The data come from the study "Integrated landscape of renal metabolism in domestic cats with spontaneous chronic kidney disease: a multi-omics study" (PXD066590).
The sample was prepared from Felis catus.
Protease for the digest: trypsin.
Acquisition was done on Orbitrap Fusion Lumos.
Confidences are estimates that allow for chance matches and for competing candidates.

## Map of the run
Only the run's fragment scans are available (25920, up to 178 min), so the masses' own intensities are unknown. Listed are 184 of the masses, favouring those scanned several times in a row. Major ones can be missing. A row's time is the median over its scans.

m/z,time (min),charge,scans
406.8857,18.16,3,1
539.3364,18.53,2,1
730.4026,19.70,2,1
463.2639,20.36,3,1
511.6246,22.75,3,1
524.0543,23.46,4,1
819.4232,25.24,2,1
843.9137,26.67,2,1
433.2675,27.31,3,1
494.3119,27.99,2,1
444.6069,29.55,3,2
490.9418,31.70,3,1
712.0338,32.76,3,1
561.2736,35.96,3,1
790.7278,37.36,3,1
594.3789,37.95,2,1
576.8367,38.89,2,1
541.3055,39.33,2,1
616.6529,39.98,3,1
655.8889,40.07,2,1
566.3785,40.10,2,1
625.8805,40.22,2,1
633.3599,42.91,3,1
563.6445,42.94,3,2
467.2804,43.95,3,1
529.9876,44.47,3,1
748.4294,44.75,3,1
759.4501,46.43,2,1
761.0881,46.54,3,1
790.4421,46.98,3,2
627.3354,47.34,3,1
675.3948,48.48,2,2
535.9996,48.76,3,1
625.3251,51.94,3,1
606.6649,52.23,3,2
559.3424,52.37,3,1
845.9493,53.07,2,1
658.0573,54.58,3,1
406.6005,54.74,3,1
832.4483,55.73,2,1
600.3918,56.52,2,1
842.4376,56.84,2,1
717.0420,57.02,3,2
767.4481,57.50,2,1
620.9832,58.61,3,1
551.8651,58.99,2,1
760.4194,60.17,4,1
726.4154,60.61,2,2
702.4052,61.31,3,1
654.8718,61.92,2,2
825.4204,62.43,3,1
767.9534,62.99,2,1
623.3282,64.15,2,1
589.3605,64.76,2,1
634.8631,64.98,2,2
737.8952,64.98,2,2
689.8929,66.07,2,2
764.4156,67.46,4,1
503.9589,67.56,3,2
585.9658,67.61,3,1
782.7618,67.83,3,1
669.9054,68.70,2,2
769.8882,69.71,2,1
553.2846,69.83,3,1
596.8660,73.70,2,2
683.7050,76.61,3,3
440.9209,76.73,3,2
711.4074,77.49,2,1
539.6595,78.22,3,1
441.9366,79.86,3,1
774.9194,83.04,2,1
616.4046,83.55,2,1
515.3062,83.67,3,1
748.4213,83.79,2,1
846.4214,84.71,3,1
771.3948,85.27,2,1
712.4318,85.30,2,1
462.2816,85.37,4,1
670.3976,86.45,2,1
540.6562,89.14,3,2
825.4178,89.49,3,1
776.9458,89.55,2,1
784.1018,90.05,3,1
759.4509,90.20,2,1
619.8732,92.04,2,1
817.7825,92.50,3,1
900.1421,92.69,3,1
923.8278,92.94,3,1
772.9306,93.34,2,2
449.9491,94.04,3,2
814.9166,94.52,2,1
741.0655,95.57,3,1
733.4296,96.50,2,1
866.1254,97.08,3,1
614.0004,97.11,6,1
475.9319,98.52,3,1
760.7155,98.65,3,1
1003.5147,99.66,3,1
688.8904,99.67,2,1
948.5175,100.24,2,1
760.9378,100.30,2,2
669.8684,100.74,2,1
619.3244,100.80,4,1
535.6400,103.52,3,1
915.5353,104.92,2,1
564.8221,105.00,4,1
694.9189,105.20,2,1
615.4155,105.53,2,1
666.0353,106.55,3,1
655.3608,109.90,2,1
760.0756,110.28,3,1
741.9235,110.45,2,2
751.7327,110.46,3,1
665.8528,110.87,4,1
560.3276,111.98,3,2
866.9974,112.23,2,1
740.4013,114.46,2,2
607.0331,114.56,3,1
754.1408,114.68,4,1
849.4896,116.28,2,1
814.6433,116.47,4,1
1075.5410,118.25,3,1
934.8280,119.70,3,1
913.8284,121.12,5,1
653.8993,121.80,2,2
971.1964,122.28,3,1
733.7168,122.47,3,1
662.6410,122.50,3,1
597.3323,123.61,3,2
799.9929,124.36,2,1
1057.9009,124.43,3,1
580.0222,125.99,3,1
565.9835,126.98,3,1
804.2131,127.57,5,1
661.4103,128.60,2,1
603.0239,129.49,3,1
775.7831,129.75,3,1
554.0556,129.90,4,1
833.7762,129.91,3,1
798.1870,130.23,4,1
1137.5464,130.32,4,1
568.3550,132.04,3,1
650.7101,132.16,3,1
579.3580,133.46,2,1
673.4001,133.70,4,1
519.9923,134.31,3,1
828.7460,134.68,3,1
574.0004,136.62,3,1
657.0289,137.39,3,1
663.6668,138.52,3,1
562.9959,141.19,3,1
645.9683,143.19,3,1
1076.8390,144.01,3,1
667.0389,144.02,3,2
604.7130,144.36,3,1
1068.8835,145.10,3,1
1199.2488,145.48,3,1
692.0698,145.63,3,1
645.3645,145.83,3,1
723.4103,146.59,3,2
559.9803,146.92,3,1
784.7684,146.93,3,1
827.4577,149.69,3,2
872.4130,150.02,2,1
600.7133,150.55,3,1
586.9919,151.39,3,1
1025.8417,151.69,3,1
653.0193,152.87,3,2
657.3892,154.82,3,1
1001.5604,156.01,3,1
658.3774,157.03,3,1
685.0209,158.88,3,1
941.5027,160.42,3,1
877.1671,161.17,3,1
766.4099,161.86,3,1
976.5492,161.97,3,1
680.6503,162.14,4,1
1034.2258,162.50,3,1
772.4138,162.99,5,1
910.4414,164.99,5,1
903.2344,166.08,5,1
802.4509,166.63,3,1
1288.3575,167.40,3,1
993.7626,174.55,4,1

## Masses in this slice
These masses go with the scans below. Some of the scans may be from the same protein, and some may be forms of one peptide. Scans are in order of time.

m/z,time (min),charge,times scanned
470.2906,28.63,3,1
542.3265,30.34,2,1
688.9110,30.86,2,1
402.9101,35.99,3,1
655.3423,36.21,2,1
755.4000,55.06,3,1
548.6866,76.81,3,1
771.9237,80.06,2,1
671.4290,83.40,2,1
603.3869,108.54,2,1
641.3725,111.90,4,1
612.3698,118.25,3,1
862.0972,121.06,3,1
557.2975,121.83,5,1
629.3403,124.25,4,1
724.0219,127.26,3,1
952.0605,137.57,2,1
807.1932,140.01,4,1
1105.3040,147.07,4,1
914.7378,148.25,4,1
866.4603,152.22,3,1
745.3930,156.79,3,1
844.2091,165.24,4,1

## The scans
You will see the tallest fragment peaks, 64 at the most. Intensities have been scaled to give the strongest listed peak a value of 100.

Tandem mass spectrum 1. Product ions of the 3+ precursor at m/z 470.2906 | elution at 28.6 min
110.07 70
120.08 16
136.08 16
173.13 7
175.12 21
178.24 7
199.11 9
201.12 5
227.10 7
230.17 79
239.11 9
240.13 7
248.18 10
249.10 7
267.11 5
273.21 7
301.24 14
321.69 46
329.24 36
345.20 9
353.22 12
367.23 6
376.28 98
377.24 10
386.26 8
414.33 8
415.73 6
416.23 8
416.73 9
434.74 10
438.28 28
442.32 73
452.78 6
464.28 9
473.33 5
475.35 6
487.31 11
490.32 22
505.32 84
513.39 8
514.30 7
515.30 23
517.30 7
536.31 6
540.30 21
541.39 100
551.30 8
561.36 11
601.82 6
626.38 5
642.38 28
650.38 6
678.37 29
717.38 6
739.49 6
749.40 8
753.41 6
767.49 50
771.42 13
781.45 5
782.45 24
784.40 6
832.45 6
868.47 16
Matched peaks: 110.07 is imm(H) | 199.11 is internal PE-CO | 227.10 is internal PE | 230.17 is tag ion | 239.11 is internal EH-CO | 249.10 is internal EH-H2O | 267.11 is internal EH | 301.24 is a1 | 321.69 is y3^2+ | 329.24 is b1 | 376.28 is y1 | 414.33 is a2 | 434.74 is y5^2+ | 442.32 is b2 | 452.78 is b6^2+ | 464.28 is parent-H2O^3+ | 487.31 is y2-H2O | 505.32 is y2 | 513.39 is a3 | 517.30 is b7^2+ | 541.39 is b3 | 642.38 is y3 | 739.49 is a5 | 753.41 is y4-H2O | 767.49 is b5 | 771.42 is y4 | 868.47 is y5
Peptide matches:
* [TMT6plex]-VLVPEHEK[TMT6plex] (confident)

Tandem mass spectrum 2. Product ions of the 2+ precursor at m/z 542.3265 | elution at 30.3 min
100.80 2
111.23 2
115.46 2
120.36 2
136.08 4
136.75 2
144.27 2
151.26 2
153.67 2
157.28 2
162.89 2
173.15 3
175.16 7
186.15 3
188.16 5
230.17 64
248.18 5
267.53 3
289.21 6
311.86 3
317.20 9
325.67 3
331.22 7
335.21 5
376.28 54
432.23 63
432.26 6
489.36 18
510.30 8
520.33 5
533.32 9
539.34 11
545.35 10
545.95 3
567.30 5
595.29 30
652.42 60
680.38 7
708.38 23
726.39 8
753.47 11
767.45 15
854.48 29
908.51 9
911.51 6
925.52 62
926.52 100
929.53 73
Matched peaks: none made
Peptide matches: no confident match

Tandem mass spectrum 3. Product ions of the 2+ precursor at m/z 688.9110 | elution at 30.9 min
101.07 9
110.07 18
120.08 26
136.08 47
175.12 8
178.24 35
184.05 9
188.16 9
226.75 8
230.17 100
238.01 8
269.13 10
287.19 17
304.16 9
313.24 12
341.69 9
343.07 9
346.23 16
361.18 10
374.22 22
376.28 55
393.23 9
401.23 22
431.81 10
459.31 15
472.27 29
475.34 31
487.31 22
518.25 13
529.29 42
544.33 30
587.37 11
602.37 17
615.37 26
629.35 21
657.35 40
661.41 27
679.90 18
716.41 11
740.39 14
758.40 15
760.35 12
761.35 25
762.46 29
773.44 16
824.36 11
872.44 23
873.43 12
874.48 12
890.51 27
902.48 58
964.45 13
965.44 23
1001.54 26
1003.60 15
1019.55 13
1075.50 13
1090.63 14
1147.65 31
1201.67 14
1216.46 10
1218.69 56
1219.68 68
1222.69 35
Matched peaks: 230.17 is tag ion | 287.19 is b1 | 346.23 is a2 | 374.22 is b2 | 376.28 is y1 | 459.31 is a3 | 475.34 is y2 | 487.31 is b3 | 544.33 is b4 | 587.37 is a5 | 615.37 is b5 | 661.41 is y4 | 679.90 is parent-H2O^2+ | 716.41 is b6 | 762.46 is y5 | 773.44 is b7 | 874.48 is a8 | 890.51 is y7 | 902.48 is b8 | 1001.54 is b9 | 1003.60 is y8 | 1090.63 is y9
Peptide matches:
* [TMT6plex]-GSLGATGEVK[TMT6plex] (confident)

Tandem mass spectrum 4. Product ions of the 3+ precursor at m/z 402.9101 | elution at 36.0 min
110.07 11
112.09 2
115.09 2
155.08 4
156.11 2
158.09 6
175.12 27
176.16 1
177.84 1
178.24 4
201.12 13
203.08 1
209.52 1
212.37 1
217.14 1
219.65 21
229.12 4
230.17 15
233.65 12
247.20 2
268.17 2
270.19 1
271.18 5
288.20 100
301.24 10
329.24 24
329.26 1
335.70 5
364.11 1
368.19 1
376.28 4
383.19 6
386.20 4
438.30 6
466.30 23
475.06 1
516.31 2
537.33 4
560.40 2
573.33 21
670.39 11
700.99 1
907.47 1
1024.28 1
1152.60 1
Matched peaks: 110.07 is imm(H) | 112.09 is imm(R-NH3) | 155.08 is internal PG | 158.09 is y1-NH3 | 175.12 is y1 | 201.12 is internal LD-CO | 229.12 is internal LD | 230.17 is tag ion | 233.65 is b2^2+ | 268.17 is internal PGL | 270.19 is y2-H2O | 271.18 is y2-NH3 | 288.20 is y2 | 301.24 is a1 | 329.24 is b1 | 335.70 is y6^2+ | 383.19 is internal PGLD | 386.20 is y3-NH3 | 438.30 is a2 | 466.30 is b2 | 516.31 is y4 | 537.33 is b3 | 573.33 is y5 | 670.39 is y6
Peptide matches:
* [TMT6plex]-VHAPGLDLR (confident)

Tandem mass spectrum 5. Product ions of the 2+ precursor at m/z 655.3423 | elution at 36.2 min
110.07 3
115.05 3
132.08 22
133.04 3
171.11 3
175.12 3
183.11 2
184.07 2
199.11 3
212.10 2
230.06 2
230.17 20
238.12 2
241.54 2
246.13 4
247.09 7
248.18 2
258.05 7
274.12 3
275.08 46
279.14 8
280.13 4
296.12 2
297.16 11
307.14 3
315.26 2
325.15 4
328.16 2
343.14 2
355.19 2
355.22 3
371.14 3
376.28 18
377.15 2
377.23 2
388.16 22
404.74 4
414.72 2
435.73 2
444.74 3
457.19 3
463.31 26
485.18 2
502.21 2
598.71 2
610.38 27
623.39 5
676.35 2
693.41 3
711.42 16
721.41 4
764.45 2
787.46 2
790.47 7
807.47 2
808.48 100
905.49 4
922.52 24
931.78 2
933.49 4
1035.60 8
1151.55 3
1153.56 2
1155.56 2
Matched peaks: 133.04 is imm(C(cam)) | 171.11 is internal PT-CO | 199.11 is internal PT | 212.10 is internal NP | 230.17 is tag ion | 246.13 is internal C[Carbamidomethyl]L-CO | 247.09 is a2 | 258.05 is b2-NH3 | 274.12 is internal C[Carbamidomethyl]L | 275.08 is b2 | 371.14 is b3-NH3 | 376.28 is y1 | 388.16 is b3 | 404.74 is y5^2+ | 463.31 is y2 | 485.18 is b4-NH3 | 502.21 is b4 | 610.38 is y3 | 693.41 is y4-H2O | 711.42 is y4 | 790.47 is y5-H2O | 808.48 is y5 | 905.49 is y6-NH3 | 922.52 is y6 | 1035.60 is y7
Peptide matches:
* NC[Carbamidomethyl]LNPTFSK[TMT6plex] (confident)

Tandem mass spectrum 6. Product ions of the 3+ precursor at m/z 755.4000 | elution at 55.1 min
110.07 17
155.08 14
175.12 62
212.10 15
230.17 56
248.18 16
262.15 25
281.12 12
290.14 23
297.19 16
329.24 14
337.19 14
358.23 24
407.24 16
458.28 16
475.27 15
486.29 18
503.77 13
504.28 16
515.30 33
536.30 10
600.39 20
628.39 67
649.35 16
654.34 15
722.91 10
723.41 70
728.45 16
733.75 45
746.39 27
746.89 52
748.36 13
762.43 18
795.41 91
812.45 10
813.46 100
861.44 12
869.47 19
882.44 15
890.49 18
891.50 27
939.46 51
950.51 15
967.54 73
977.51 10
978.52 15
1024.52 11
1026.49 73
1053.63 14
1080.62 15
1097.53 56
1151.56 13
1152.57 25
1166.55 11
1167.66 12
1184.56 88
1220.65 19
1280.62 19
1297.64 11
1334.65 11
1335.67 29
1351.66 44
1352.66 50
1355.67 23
Matched peaks: 110.07 is imm(H) | 155.08 is internal GP | 175.12 is y1 | 212.10 is internal GPG | 230.17 is tag ion | 262.15 is y2 | 329.24 is b1 | 458.28 is b2 | 504.28 is y4 | 515.30 is b3 | 600.39 is a4 | 628.39 is b4 | 795.41 is y7 | 813.46 is b6 | 882.44 is y8 | 939.46 is y9 | 950.51 is b8-NH3 | 967.54 is b8 | 1026.49 is y10 | 1080.62 is b9 | 1097.53 is y11 | 1166.55 is y12-H2O | 1167.66 is b10 | 1184.56 is y12 | 1280.62 is y13-NH3 | 1297.64 is y13
Peptide matches:
* [TMT6plex]-VEGLQGPGLSASGSPGHLESR (confident)
Apparently also in the isolation window: [TMT6plex]-QQYLQSIEDR [z=2] - 290.14 is y2 | 486.29 is b2 | 649.35 is b3 | 762.43 is b4 | 890.49 is b5 | 1151.56 is y9

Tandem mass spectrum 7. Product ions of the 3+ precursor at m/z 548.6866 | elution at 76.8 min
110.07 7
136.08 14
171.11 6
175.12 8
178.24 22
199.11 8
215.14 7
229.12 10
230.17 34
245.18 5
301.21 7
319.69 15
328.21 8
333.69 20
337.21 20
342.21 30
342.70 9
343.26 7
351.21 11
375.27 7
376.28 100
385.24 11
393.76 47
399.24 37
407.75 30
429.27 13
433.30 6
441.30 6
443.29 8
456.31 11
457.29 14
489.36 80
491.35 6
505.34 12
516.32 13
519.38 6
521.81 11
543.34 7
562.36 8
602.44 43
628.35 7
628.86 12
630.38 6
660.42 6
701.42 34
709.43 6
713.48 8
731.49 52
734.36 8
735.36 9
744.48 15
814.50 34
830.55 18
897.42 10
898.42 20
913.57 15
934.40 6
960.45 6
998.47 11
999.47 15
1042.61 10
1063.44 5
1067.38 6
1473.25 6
Matched peaks: 230.17 is tag ion | 245.18 is y2^2+ | 342.21 is internal ELV | 343.26 is b1 | 376.28 is y1 | 489.36 is y2 | 602.44 is y3 | 713.48 is y4-H2O | 731.49 is y4 | 830.55 is y5 | 1042.61 is b7
Peptide matches:
* [TMT6plex]-LQTELVEILK[TMT6plex] (fairly confident)

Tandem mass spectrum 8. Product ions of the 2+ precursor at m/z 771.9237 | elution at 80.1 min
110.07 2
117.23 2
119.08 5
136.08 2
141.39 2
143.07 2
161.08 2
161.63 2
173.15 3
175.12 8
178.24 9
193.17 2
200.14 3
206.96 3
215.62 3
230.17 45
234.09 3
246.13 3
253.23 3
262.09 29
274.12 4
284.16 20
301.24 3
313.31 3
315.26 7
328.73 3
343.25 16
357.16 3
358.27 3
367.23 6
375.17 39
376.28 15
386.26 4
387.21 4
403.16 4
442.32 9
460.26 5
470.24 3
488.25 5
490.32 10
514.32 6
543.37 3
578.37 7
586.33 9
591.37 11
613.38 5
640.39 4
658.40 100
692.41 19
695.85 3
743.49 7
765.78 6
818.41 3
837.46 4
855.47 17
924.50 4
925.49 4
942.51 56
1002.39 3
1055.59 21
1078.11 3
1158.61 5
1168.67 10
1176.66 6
Matched peaks: 136.08 is imm(Y) | 230.17 is tag ion | 234.09 is a2 | 246.13 is internal C[Carbamidomethyl]L-CO | 262.09 is b2 | 274.12 is internal C[Carbamidomethyl]L | 357.16 is b3-H2O | 358.27 is y1-H2O | 375.17 is b3 | 376.28 is y1 | 387.21 is internal C[Carbamidomethyl]LL | 460.26 is a4 | 470.24 is b4-H2O | 488.25 is b4 | 490.32 is y2 | 591.37 is y3 | 692.41 is y4 | 837.46 is y5-H2O | 855.47 is y5 | 924.50 is y6-H2O | 925.49 is y6-NH3 | 942.51 is y6 | 1055.59 is y7 | 1168.67 is y8
Peptide matches:
* TC[Carbamidomethyl]LLISYTTNK[TMT6plex] (confident)

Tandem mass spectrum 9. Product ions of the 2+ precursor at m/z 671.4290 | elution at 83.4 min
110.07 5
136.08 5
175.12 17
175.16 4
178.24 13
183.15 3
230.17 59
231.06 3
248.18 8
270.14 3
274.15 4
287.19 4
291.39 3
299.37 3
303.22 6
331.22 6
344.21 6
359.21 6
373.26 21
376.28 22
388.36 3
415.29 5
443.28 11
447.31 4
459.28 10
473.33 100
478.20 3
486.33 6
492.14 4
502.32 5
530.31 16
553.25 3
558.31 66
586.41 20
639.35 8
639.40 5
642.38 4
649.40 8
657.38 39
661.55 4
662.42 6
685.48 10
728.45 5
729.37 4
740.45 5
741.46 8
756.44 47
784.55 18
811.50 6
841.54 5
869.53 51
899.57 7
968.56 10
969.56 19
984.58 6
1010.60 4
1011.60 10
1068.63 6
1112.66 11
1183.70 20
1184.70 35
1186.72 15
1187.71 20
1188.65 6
Matched peaks: 230.17 is tag ion | 287.19 is b1 | 344.21 is b2 | 376.28 is y1 | 415.29 is a3 | 443.28 is b3 | 473.33 is y2 | 530.31 is a4 | 558.31 is b4 | 586.41 is y3 | 657.38 is b5 | 662.42 is parent-H2O^2+ | 685.48 is y4 | 728.45 is a6 | 756.44 is b6 | 784.55 is y5 | 841.54 is a7 | 869.53 is b7 | 899.57 is y6
Peptide matches:
* [TMT6plex]-GGVDVVLPK[TMT6plex] (confident)

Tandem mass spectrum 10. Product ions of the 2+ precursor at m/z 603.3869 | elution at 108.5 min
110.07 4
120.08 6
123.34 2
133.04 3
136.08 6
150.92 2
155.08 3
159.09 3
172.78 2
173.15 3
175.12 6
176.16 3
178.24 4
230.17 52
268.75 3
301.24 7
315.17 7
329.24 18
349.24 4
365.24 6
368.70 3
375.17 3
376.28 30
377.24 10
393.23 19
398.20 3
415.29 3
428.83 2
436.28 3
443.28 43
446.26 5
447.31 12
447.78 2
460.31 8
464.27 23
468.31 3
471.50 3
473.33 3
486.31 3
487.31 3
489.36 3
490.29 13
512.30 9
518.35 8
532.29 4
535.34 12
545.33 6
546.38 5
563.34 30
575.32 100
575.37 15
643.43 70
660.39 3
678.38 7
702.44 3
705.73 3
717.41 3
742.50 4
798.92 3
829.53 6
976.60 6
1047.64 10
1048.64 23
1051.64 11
Matched peaks: 120.08 is imm(F) | 230.17 is tag ion | 349.24 is a1 | 376.28 is y1 | 377.24 is b1 | 436.28 is a2 | 446.26 is b2-H2O | 464.27 is b2 | 489.36 is y2 | 535.34 is a3 | 545.33 is b3-H2O | 546.38 is y3 | 563.34 is b3 | 643.43 is y4 | 660.39 is b4 | 717.41 is b5 | 742.50 is y5 | 829.53 is y6
Peptide matches:
* [TMT6plex]-FSVPGLK[TMT6plex] (confident)

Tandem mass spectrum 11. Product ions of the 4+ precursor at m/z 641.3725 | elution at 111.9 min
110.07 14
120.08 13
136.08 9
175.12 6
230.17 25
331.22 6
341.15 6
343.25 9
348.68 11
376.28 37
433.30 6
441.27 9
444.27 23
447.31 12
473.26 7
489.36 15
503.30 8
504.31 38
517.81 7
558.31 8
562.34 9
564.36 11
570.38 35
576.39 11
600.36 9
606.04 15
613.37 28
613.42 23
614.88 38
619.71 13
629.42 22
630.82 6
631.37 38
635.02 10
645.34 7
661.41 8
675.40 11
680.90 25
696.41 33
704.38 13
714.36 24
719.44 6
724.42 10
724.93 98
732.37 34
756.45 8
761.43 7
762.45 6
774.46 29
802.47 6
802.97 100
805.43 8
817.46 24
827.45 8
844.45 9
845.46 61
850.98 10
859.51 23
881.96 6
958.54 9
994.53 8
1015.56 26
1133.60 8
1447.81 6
Matched peaks: 120.08 is imm(F) | 230.17 is tag ion | 376.28 is y1 | 489.36 is y2 | 517.81 is b5^2+ | 576.39 is y3 | 629.42 is y4-H2O | 631.37 is b7^2+ | 680.90 is b8^2+ | 762.45 is y5 | 850.98 is b12^2+
Peptide matches:
* [TMT6plex]-K[TMT6plex]QGFDLNVPGGEVDASLK[TMT6plex] at M+1 (fairly confident)

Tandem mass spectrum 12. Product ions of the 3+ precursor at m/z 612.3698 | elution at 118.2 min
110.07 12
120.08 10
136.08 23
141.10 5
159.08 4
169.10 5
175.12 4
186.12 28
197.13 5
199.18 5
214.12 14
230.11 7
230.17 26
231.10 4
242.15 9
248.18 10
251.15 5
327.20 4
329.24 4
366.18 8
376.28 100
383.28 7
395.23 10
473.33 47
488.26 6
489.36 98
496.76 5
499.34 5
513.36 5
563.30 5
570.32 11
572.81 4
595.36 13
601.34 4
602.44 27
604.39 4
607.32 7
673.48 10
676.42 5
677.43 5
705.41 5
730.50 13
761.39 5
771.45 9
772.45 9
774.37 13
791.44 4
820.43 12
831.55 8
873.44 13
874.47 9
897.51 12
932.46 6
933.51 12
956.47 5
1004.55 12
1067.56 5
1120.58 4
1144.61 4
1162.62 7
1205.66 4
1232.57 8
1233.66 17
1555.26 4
Matched peaks: 110.07 is imm(H) | 159.08 is internal TG | 186.12 is a2 | 214.12 is b2 | 230.11 is internal ATG | 230.17 is tag ion | 242.15 is internal LQ | 251.15 is internal LH | 327.20 is b3 | 366.18 is internal LHD | 376.28 is y1 | 489.36 is y2 | 572.81 is b11-H2O^2+ | 602.44 is y3 | 673.48 is y4 | 705.41 is b6 | 730.50 is y5 | 820.43 is b7 | 831.55 is y6 | 933.51 is b8 | 1004.55 is b9 | 1144.61 is b11-H2O | 1162.62 is b11 | 1205.66 is a12 | 1233.66 is b12
Peptide matches:
* NVLQLHDLATGALLK[TMT6plex] (confident)

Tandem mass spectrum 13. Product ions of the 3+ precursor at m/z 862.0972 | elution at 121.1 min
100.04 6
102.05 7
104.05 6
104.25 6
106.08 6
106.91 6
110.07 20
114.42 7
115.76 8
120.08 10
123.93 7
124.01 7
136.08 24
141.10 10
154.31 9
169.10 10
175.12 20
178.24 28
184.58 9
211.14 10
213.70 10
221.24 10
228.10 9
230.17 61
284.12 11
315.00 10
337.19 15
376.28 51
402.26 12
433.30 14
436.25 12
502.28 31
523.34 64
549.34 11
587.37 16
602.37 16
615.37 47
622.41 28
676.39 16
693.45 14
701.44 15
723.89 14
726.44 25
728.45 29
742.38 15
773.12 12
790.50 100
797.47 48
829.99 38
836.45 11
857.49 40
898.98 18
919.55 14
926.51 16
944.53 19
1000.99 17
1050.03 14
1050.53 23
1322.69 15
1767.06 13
Matched peaks: 102.05 is imm(E) | 104.05 is imm(M) | 120.08 is imm(F) | 230.17 is tag ion | 376.28 is y1 | 502.28 is b3 | 523.34 is y2 | 587.37 is a4 | 615.37 is b4 | 622.41 is y3 | 693.45 is y4 | 728.45 is b5 | 790.50 is y5 | 857.49 is b6 | 919.55 is y6 | 926.51 is b7-H2O | 944.53 is b7
Peptide matches:
* [TMT6plex]-ANSILESC[Carbamidomethyl]NMDSNEPAVFK[TMT6plex] (confident)

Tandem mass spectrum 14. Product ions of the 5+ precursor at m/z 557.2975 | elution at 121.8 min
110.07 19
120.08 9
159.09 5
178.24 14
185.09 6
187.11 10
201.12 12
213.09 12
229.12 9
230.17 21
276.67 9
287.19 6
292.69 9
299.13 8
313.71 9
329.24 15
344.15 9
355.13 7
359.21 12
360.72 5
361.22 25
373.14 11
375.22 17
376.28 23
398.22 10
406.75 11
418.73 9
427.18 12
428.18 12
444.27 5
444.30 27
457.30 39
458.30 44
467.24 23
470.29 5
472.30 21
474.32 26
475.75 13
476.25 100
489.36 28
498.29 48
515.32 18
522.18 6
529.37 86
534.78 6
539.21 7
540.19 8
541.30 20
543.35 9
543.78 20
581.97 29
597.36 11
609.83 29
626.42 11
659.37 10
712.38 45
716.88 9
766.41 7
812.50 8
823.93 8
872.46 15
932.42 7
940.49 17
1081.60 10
Matched peaks: 110.07 is imm(H) | 159.09 is imm(W) | 230.17 is tag ion | 287.19 is b1 | 313.71 is y3^2+ | 344.15 is internal DID | 376.28 is y1 | 406.75 is y4^2+ | 427.18 is internal DVPD | 470.29 is a3 | 489.36 is y2 | 498.29 is b3 | 541.30 is y7^2+ | 581.97 is y13^3+ | 597.36 is b4 | 609.83 is y8^2+ | 626.42 is y3 | 659.37 is y9^2+ | 712.38 is b5 | 716.88 is y10^2+ | 766.41 is y11^2+ | 812.50 is y4 | 823.93 is y12^2+ | 872.46 is y13^2+ | 940.49 is b7 | 1081.60 is y7
Peptide matches:
* [TMT6plex]-GPNVDIDVPDVDVHGPDWHLK[TMT6plex] (confident)

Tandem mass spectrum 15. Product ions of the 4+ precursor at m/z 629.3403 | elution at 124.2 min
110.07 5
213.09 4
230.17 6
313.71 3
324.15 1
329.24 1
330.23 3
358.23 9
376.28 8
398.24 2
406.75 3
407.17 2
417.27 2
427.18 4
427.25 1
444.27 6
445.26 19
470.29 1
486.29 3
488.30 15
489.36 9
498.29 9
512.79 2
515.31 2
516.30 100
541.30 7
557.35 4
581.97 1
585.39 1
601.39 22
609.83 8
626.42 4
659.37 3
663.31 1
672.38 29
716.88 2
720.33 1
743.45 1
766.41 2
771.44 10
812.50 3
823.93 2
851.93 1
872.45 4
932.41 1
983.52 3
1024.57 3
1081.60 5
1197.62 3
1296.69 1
Relative to scan 14, the neutral mass is about 268.12 Da lighter. Recurring here: that scan's y7^2+, y8^2+, y9^2+, y10^2+, y11^2+, y12^2+, y13^2+ and y13^3+. Moved by the same mass: scan 14's b4 to 329.24 (b1 here), b5 to 444.27 (b2 here), b7 to 672.38 (b4 here).
Matched peaks: 110.07 is imm(H) | 230.17 is tag ion | 313.71 is y3^2+ | 329.24 is b1 | 376.28 is y1 | 398.24 is y4-NH3^2+ | 406.75 is y4^2+ | 407.17 is internal HGPD | 427.18 is internal DVPD | 444.27 is b2 | 489.36 is y2 | 512.79 is y6^2+ | 541.30 is y7^2+ | 557.35 is b3 | 581.97 is y13^3+ | 609.83 is y8^2+ | 626.42 is y3 | 659.37 is y9^2+ | 663.31 is internal PDVDVH | 672.38 is b4 | 716.88 is y10^2+ | 743.45 is a5 | 766.41 is y11^2+ | 771.44 is b5 | 812.50 is y4 | 823.93 is y12^2+ | 851.93 is b14^2+ | 872.45 is y13^2+ | 983.52 is b7 | 1024.57 is y6 | 1081.60 is y7 | 1197.62 is b9 | 1296.69 is b10
Peptide matches:
* [TMT6plex]-VDIDVPDVDVHGPDWHLK[TMT6plex] (confident)

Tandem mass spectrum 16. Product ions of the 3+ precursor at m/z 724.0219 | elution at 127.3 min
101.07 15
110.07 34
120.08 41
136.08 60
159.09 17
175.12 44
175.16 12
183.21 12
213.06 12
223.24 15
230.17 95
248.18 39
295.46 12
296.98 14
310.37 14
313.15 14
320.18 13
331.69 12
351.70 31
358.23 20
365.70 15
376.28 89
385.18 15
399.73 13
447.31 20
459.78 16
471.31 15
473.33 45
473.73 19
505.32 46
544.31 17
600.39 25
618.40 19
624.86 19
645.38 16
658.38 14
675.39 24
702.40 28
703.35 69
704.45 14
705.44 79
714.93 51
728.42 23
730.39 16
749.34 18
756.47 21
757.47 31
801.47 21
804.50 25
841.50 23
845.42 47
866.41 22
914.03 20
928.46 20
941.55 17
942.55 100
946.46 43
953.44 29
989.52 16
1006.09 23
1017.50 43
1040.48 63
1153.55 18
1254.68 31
Matched peaks: 101.07 is imm(Q) | 136.08 is imm(Y) | 159.09 is imm(W) | 175.12 is y1 | 230.17 is tag ion | 358.23 is b1 | 544.31 is b2 | 702.40 is a3 | 703.35 is y6 | 730.39 is b3 | 845.42 is b4 | 866.41 is y7 | 928.46 is b5-H2O | 946.46 is b5 | 953.44 is y8 | 1017.50 is b6 | 1040.48 is y9 | 1153.55 is y10
Peptide matches:
* [TMT6plex]-QWWDTALSSYGQQSQR (confident)
Apparently also in the isolation window: [TMT6plex]-IQEQLTPSQIVSLEK[TMT6plex] [z=3] - 376.28 is y1 | 471.31 is b2 | 505.32 is y2 | 618.40 is y3 | 705.44 is y4 | 728.42 is b4 | 804.50 is y5 | 841.50 is b5 | 942.55 is b6 | 1254.68 is b9

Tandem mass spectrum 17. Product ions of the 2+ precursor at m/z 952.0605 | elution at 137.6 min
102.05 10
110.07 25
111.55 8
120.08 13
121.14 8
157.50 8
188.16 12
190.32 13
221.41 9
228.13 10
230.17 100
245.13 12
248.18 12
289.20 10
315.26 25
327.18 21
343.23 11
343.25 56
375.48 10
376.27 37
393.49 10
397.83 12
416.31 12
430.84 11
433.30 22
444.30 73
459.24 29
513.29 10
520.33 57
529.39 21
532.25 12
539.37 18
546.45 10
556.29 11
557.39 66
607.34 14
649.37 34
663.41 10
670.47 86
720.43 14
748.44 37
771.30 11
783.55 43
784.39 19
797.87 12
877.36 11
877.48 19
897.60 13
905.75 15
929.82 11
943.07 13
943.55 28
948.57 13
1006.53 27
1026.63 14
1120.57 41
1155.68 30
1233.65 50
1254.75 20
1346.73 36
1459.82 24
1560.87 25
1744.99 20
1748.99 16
Matched peaks: 102.05 is imm(E) | 228.13 is internal LN | 230.17 is tag ion | 315.26 is a1 | 343.25 is b1 | 376.27 is y1 | 416.31 is a2 | 433.30 is y2 | 444.30 is b2 | 520.33 is y3 | 529.39 is a3 | 539.37 is b3-H2O | 557.39 is b3 | 649.37 is y4 | 670.47 is b4 | 748.44 is y5 | 783.55 is b5 | 877.48 is y6 | 897.60 is b6 | 943.55 is parent-NH3^2+ | 1006.53 is y7 | 1026.63 is b7 | 1120.57 is y8 | 1155.68 is b8 | 1233.65 is y9 | 1254.75 is b9 | 1346.73 is y10 | 1459.82 is y11 | 1560.87 is y12
Peptide matches:
* [TMT6plex]-LTILLNEEVESGK[TMT6plex] (confident)

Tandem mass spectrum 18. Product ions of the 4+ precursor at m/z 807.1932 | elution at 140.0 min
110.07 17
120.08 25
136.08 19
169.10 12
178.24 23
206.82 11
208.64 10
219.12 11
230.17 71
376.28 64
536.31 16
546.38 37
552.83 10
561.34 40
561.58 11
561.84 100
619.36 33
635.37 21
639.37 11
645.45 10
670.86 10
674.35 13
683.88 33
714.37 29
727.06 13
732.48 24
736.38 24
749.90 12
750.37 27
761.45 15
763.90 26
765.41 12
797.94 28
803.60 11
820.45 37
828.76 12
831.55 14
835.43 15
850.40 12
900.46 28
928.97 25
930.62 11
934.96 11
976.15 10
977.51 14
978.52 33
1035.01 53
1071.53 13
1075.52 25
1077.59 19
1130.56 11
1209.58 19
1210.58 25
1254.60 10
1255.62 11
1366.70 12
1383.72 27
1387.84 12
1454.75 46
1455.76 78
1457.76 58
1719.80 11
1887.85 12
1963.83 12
Matched peaks: 230.17 is tag ion | 376.28 is y1 | 546.38 is y3 | 645.45 is y4 | 670.86 is b10^2+ | 714.37 is b11^2+ | 732.48 is y5 | 763.90 is b12^2+ | 820.45 is b13^2+ | 831.55 is y6 | 900.46 is b14^2+ | 928.97 is b15^2+ | 930.62 is y7 | 1035.01 is b17^2+ | 1130.56 is b8 | 1210.58 is b9-NH3
Peptide matches:
* [TMT6plex]-SDTQRDPTPLSVLC[Carbamidomethyl]GPDVQVVSVGIK[TMT6plex] (confident)

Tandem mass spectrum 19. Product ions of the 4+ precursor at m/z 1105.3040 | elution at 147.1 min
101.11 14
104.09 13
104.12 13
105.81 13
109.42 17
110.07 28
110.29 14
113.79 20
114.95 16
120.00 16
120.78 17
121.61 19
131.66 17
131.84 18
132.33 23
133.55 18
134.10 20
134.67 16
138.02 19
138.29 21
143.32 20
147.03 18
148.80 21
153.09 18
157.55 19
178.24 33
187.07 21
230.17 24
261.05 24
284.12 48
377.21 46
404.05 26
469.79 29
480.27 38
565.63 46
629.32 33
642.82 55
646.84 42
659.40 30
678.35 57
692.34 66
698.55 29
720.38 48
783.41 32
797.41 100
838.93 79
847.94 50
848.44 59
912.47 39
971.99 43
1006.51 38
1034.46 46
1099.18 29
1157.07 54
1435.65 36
Matched peaks: 110.07 is imm(H) | 230.17 is tag ion | 284.12 is internal PAD | 377.21 is y3 | 480.27 is b4^2+ | 692.34 is b7^2+ | 797.41 is b9^2+ | 838.93 is b10-H2O^2+ | 847.94 is b10^2+ | 848.44 is b10^2+ 13C | 912.47 is b11-H2O^2+ | 971.99 is b12^2+ | 1006.51 is b13-H2O^2+ | 1034.46 is y9 | 1157.07 is b16^2+ | 1435.65 is y14
Peptide matches:
* [TMT6plex]-K[TMT6plex]C[Carbamidomethyl]PDYTC[Carbamidomethyl]PITFTSPADITILLDGSASVGSHNFDTTR at M+2 (fairly confident)

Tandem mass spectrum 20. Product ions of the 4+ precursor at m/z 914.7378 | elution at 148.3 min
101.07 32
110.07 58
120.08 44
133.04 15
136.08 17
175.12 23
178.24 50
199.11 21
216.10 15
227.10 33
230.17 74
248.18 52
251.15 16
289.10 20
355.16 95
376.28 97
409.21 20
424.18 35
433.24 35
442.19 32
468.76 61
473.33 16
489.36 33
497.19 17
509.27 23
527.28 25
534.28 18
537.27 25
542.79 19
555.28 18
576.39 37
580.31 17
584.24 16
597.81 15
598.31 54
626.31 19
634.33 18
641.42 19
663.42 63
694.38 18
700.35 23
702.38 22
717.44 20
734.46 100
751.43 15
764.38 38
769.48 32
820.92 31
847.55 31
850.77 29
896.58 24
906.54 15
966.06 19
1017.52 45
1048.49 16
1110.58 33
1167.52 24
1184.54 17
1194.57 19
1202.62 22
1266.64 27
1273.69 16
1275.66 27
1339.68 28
Matched peaks: 101.07 is imm(Q) | 110.07 is imm(H) | 120.08 is imm(F) | 230.17 is tag ion | 251.15 is internal LH | 376.28 is y1 | 433.24 is b5^2+ | 468.76 is b6^2+ | 489.36 is y2 | 534.28 is b7^2+ | 576.39 is y3 | 598.31 is b8^2+ | 663.42 is y4 | 700.35 is b10^2+ | 702.38 is b16^3+ | 717.44 is y5-NH3 | 734.46 is y5 | 764.38 is b11^2+ | 820.92 is b12^2+ | 847.55 is y6 | 850.77 is b20^3+ | 1110.58 is b17^2+ | 1202.62 is b19-H2O^2+ | 1266.64 is b20-H2O^2+ | 1275.66 is b20^2+ | 1339.68 is b21^2+
Peptide matches:
* [TMT6plex]-QLHEQAMQFGQLLTHLDTTQQMIASSLK[TMT6plex] (confident)

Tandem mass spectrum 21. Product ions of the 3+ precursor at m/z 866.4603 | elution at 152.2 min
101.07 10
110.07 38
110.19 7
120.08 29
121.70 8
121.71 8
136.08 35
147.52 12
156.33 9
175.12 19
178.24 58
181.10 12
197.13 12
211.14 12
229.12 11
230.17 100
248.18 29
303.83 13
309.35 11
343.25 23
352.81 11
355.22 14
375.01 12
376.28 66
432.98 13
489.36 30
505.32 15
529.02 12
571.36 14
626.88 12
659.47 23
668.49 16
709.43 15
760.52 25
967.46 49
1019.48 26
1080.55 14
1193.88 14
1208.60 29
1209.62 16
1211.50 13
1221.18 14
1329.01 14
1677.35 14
Matched peaks: 101.07 is imm(Q) | 136.08 is imm(Y) | 230.17 is tag ion | 343.25 is b1 | 376.28 is y1 | 489.36 is y2 | 659.47 is y4 | 760.52 is y5 | 967.46 is b5 | 1080.55 is b6 | 1208.60 is b7
Peptide matches:
* [TMT6plex]-LWYC[Carbamidomethyl]DLQQESN[Deamidated]GITGILK[TMT6plex] (fairly confident)

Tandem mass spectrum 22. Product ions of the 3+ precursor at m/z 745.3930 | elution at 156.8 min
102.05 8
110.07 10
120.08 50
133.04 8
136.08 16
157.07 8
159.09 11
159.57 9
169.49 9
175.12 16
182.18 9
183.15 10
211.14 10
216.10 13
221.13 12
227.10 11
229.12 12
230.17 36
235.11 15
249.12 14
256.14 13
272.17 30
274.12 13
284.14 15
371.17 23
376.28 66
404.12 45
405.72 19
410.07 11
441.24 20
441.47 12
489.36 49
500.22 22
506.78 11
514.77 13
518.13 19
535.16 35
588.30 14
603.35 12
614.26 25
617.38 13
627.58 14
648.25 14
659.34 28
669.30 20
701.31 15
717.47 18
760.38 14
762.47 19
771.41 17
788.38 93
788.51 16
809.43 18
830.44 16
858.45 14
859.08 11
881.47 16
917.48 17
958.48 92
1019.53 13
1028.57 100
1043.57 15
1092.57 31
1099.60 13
Matched peaks: 102.05 is imm(E) | 120.08 is imm(F) | 159.09 is imm(W) | 175.12 is y1 | 230.17 is tag ion | 588.30 is b3 | 617.38 is y5-CH4SO | 659.34 is b4 | 760.38 is a5 | 788.38 is b5 | 809.43 is y6 | 881.47 is y15^2+ | 958.48 is b7 | 1028.57 is y8-CH4SO | 1092.57 is y8 | 1099.60 is y9-CH4SO
Peptide matches:
* [TMT6plex]-GWDAEIGIAPWQVM[Oxidation]LFR (confident)

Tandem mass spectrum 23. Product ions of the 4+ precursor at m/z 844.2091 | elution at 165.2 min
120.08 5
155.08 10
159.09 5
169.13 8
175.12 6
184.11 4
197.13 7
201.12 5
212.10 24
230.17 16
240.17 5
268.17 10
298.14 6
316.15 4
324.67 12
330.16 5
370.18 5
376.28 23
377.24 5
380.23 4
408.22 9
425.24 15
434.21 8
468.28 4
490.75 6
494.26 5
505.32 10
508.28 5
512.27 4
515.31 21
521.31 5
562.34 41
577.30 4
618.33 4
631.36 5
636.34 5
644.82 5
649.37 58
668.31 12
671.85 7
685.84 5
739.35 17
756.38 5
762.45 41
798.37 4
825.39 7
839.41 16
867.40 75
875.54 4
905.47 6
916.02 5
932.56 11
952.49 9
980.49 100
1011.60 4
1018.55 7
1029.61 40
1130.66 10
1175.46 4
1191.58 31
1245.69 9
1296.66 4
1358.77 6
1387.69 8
Matched peaks: 120.08 is imm(F) | 155.08 is internal PG | 169.13 is internal PV-CO | 184.11 is internal PN-CO | 197.13 is internal PV | 201.12 is internal SI | 212.10 is internal PN | 230.17 is tag ion | 268.17 is internal PGI | 298.14 is internal LDS-H2O | 316.15 is internal LDS | 330.16 is internal IDT | 376.28 is y1 | 377.24 is b1 | 408.22 is internal PNPV | 425.24 is internal PVLD | 468.28 is internal PGILS | 505.32 is y2 | 508.28 is b2 | 512.27 is internal PVLDS | 515.31 is y8^2+ | 521.31 is internal PNPVL | 562.34 is y3 | 631.36 is y4-H2O | 636.34 is internal PNPVLD | 649.37 is y4 | 668.31 is b3 | 739.35 is b4 | 762.45 is y5 | 839.41 is a5 | 867.40 is b5 | 875.54 is y6 | 932.56 is y7 | 952.49 is a6 | 980.49 is b6 | 1011.60 is y8-H2O | 1029.61 is y8 | 1130.66 is y9 | 1191.58 is b8 | 1245.69 is y10 | 1358.77 is y11 | 1387.69 is b10
Peptide matches:
* [TMT6plex]-FMC[Carbamidomethyl]AQLPNPVLDSISIIDTPGILSGEK[TMT6plex] (confident)

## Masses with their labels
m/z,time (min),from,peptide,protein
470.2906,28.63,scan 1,[TMT6plex]-VLVPEHEK[TMT6plex],PREP
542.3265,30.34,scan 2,no label,-
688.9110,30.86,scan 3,[TMT6plex]-GSLGATGEVK[TMT6plex],AHNAK
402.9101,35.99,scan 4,[TMT6plex]-VHAPGLDLR,AHNAK
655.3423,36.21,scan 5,NC[Carbamidomethyl]LNPTFSK[TMT6plex],CPNE3
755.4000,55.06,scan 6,[TMT6plex]-VEGLQGPGLSASGSPGHLESR,AHNAK
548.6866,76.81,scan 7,[TMT6plex]-LQTELVEILK[TMT6plex],CUL5
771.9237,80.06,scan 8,TC[Carbamidomethyl]LLISYTTNK[TMT6plex],CDC42
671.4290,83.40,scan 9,[TMT6plex]-GGVDVVLPK[TMT6plex],AHNAK
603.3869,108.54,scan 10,[TMT6plex]-FSVPGLK[TMT6plex],AHNAK
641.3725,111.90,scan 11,[TMT6plex]-K[TMT6plex]QGFDLNVPGGEVDASLK[TMT6plex] at M+1,AHNAK
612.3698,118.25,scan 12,NVLQLHDLATGALLK[TMT6plex],PREP
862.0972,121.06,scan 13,[TMT6plex]-ANSILESC[Carbamidomethyl]NMDSNEPAVFK[TMT6plex],PECAM1
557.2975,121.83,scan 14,[TMT6plex]-GPNVDIDVPDVDVHGPDWHLK[TMT6plex],AHNAK
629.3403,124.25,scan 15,[TMT6plex]-VDIDVPDVDVHGPDWHLK[TMT6plex],AHNAK
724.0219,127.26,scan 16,[TMT6plex]-QWWDTALSSYGQQSQR,BSND
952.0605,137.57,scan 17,[TMT6plex]-LTILLNEEVESGK[TMT6plex],PECAM1
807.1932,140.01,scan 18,[TMT6plex]-SDTQRDPTPLSVLC[Carbamidomethyl]GPDVQVVSVGIK[TMT6plex],COL6A1
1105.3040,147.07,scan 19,[TMT6plex]-K[TMT6plex]C[Carbamidomethyl]PDYTC[Carbamidomethyl]PITFTSPADITILLDGSASVGSHNFDTTR at M+2,COL6A1
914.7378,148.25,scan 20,[TMT6plex]-QLHEQAMQFGQLLTHLDTTQQMIASSLK[TMT6plex],DCTN2
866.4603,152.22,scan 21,[TMT6plex]-LWYC[Carbamidomethyl]DLQQESN[Deamidated]GITGILK[TMT6plex],PREP
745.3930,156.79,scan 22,[TMT6plex]-GWDAEIGIAPWQVM[Oxidation]LFR,Prothrombin (A0ABI7XSQ2)
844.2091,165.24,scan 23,[TMT6plex]-FMC[Carbamidomethyl]AQLPNPVLDSISIIDTPGILSGEK[TMT6plex],MAP4K2

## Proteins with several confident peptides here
- Scans 1, 12 and 21: 3 peptides of Prolyl endopeptidase (PREP, A0ABI7VX42). These scans cover residues 282-299, 349-356 and 380-394 of its 731 residues.
- Scans 3, 4, 6, 9, 10, 11, 14 and 15: 8 peptides of PDZ domain-containing protein (AHNAK, A0ABI8ARC1). These scans cover residues 588-596, 755-761, 4157-4174, 4282-4302, 4899-4916, 5183-5191, 5333-5342 and 5494-5514 of its 5751 residues.
- Scans 13 and 17: 2 peptides of Platelet endothelial cell adhesion molecule (PECAM1, A0ABI7ZV61). These scans cover residues 447-465 and 505-517 of its 764 residues.
- Scans 18 and 19: 2 peptides of VWFA domain-containing protein (COL6A1, A0ABI8AFY4). These scans cover residues 732-757 and 813-848 of its 1027 residues.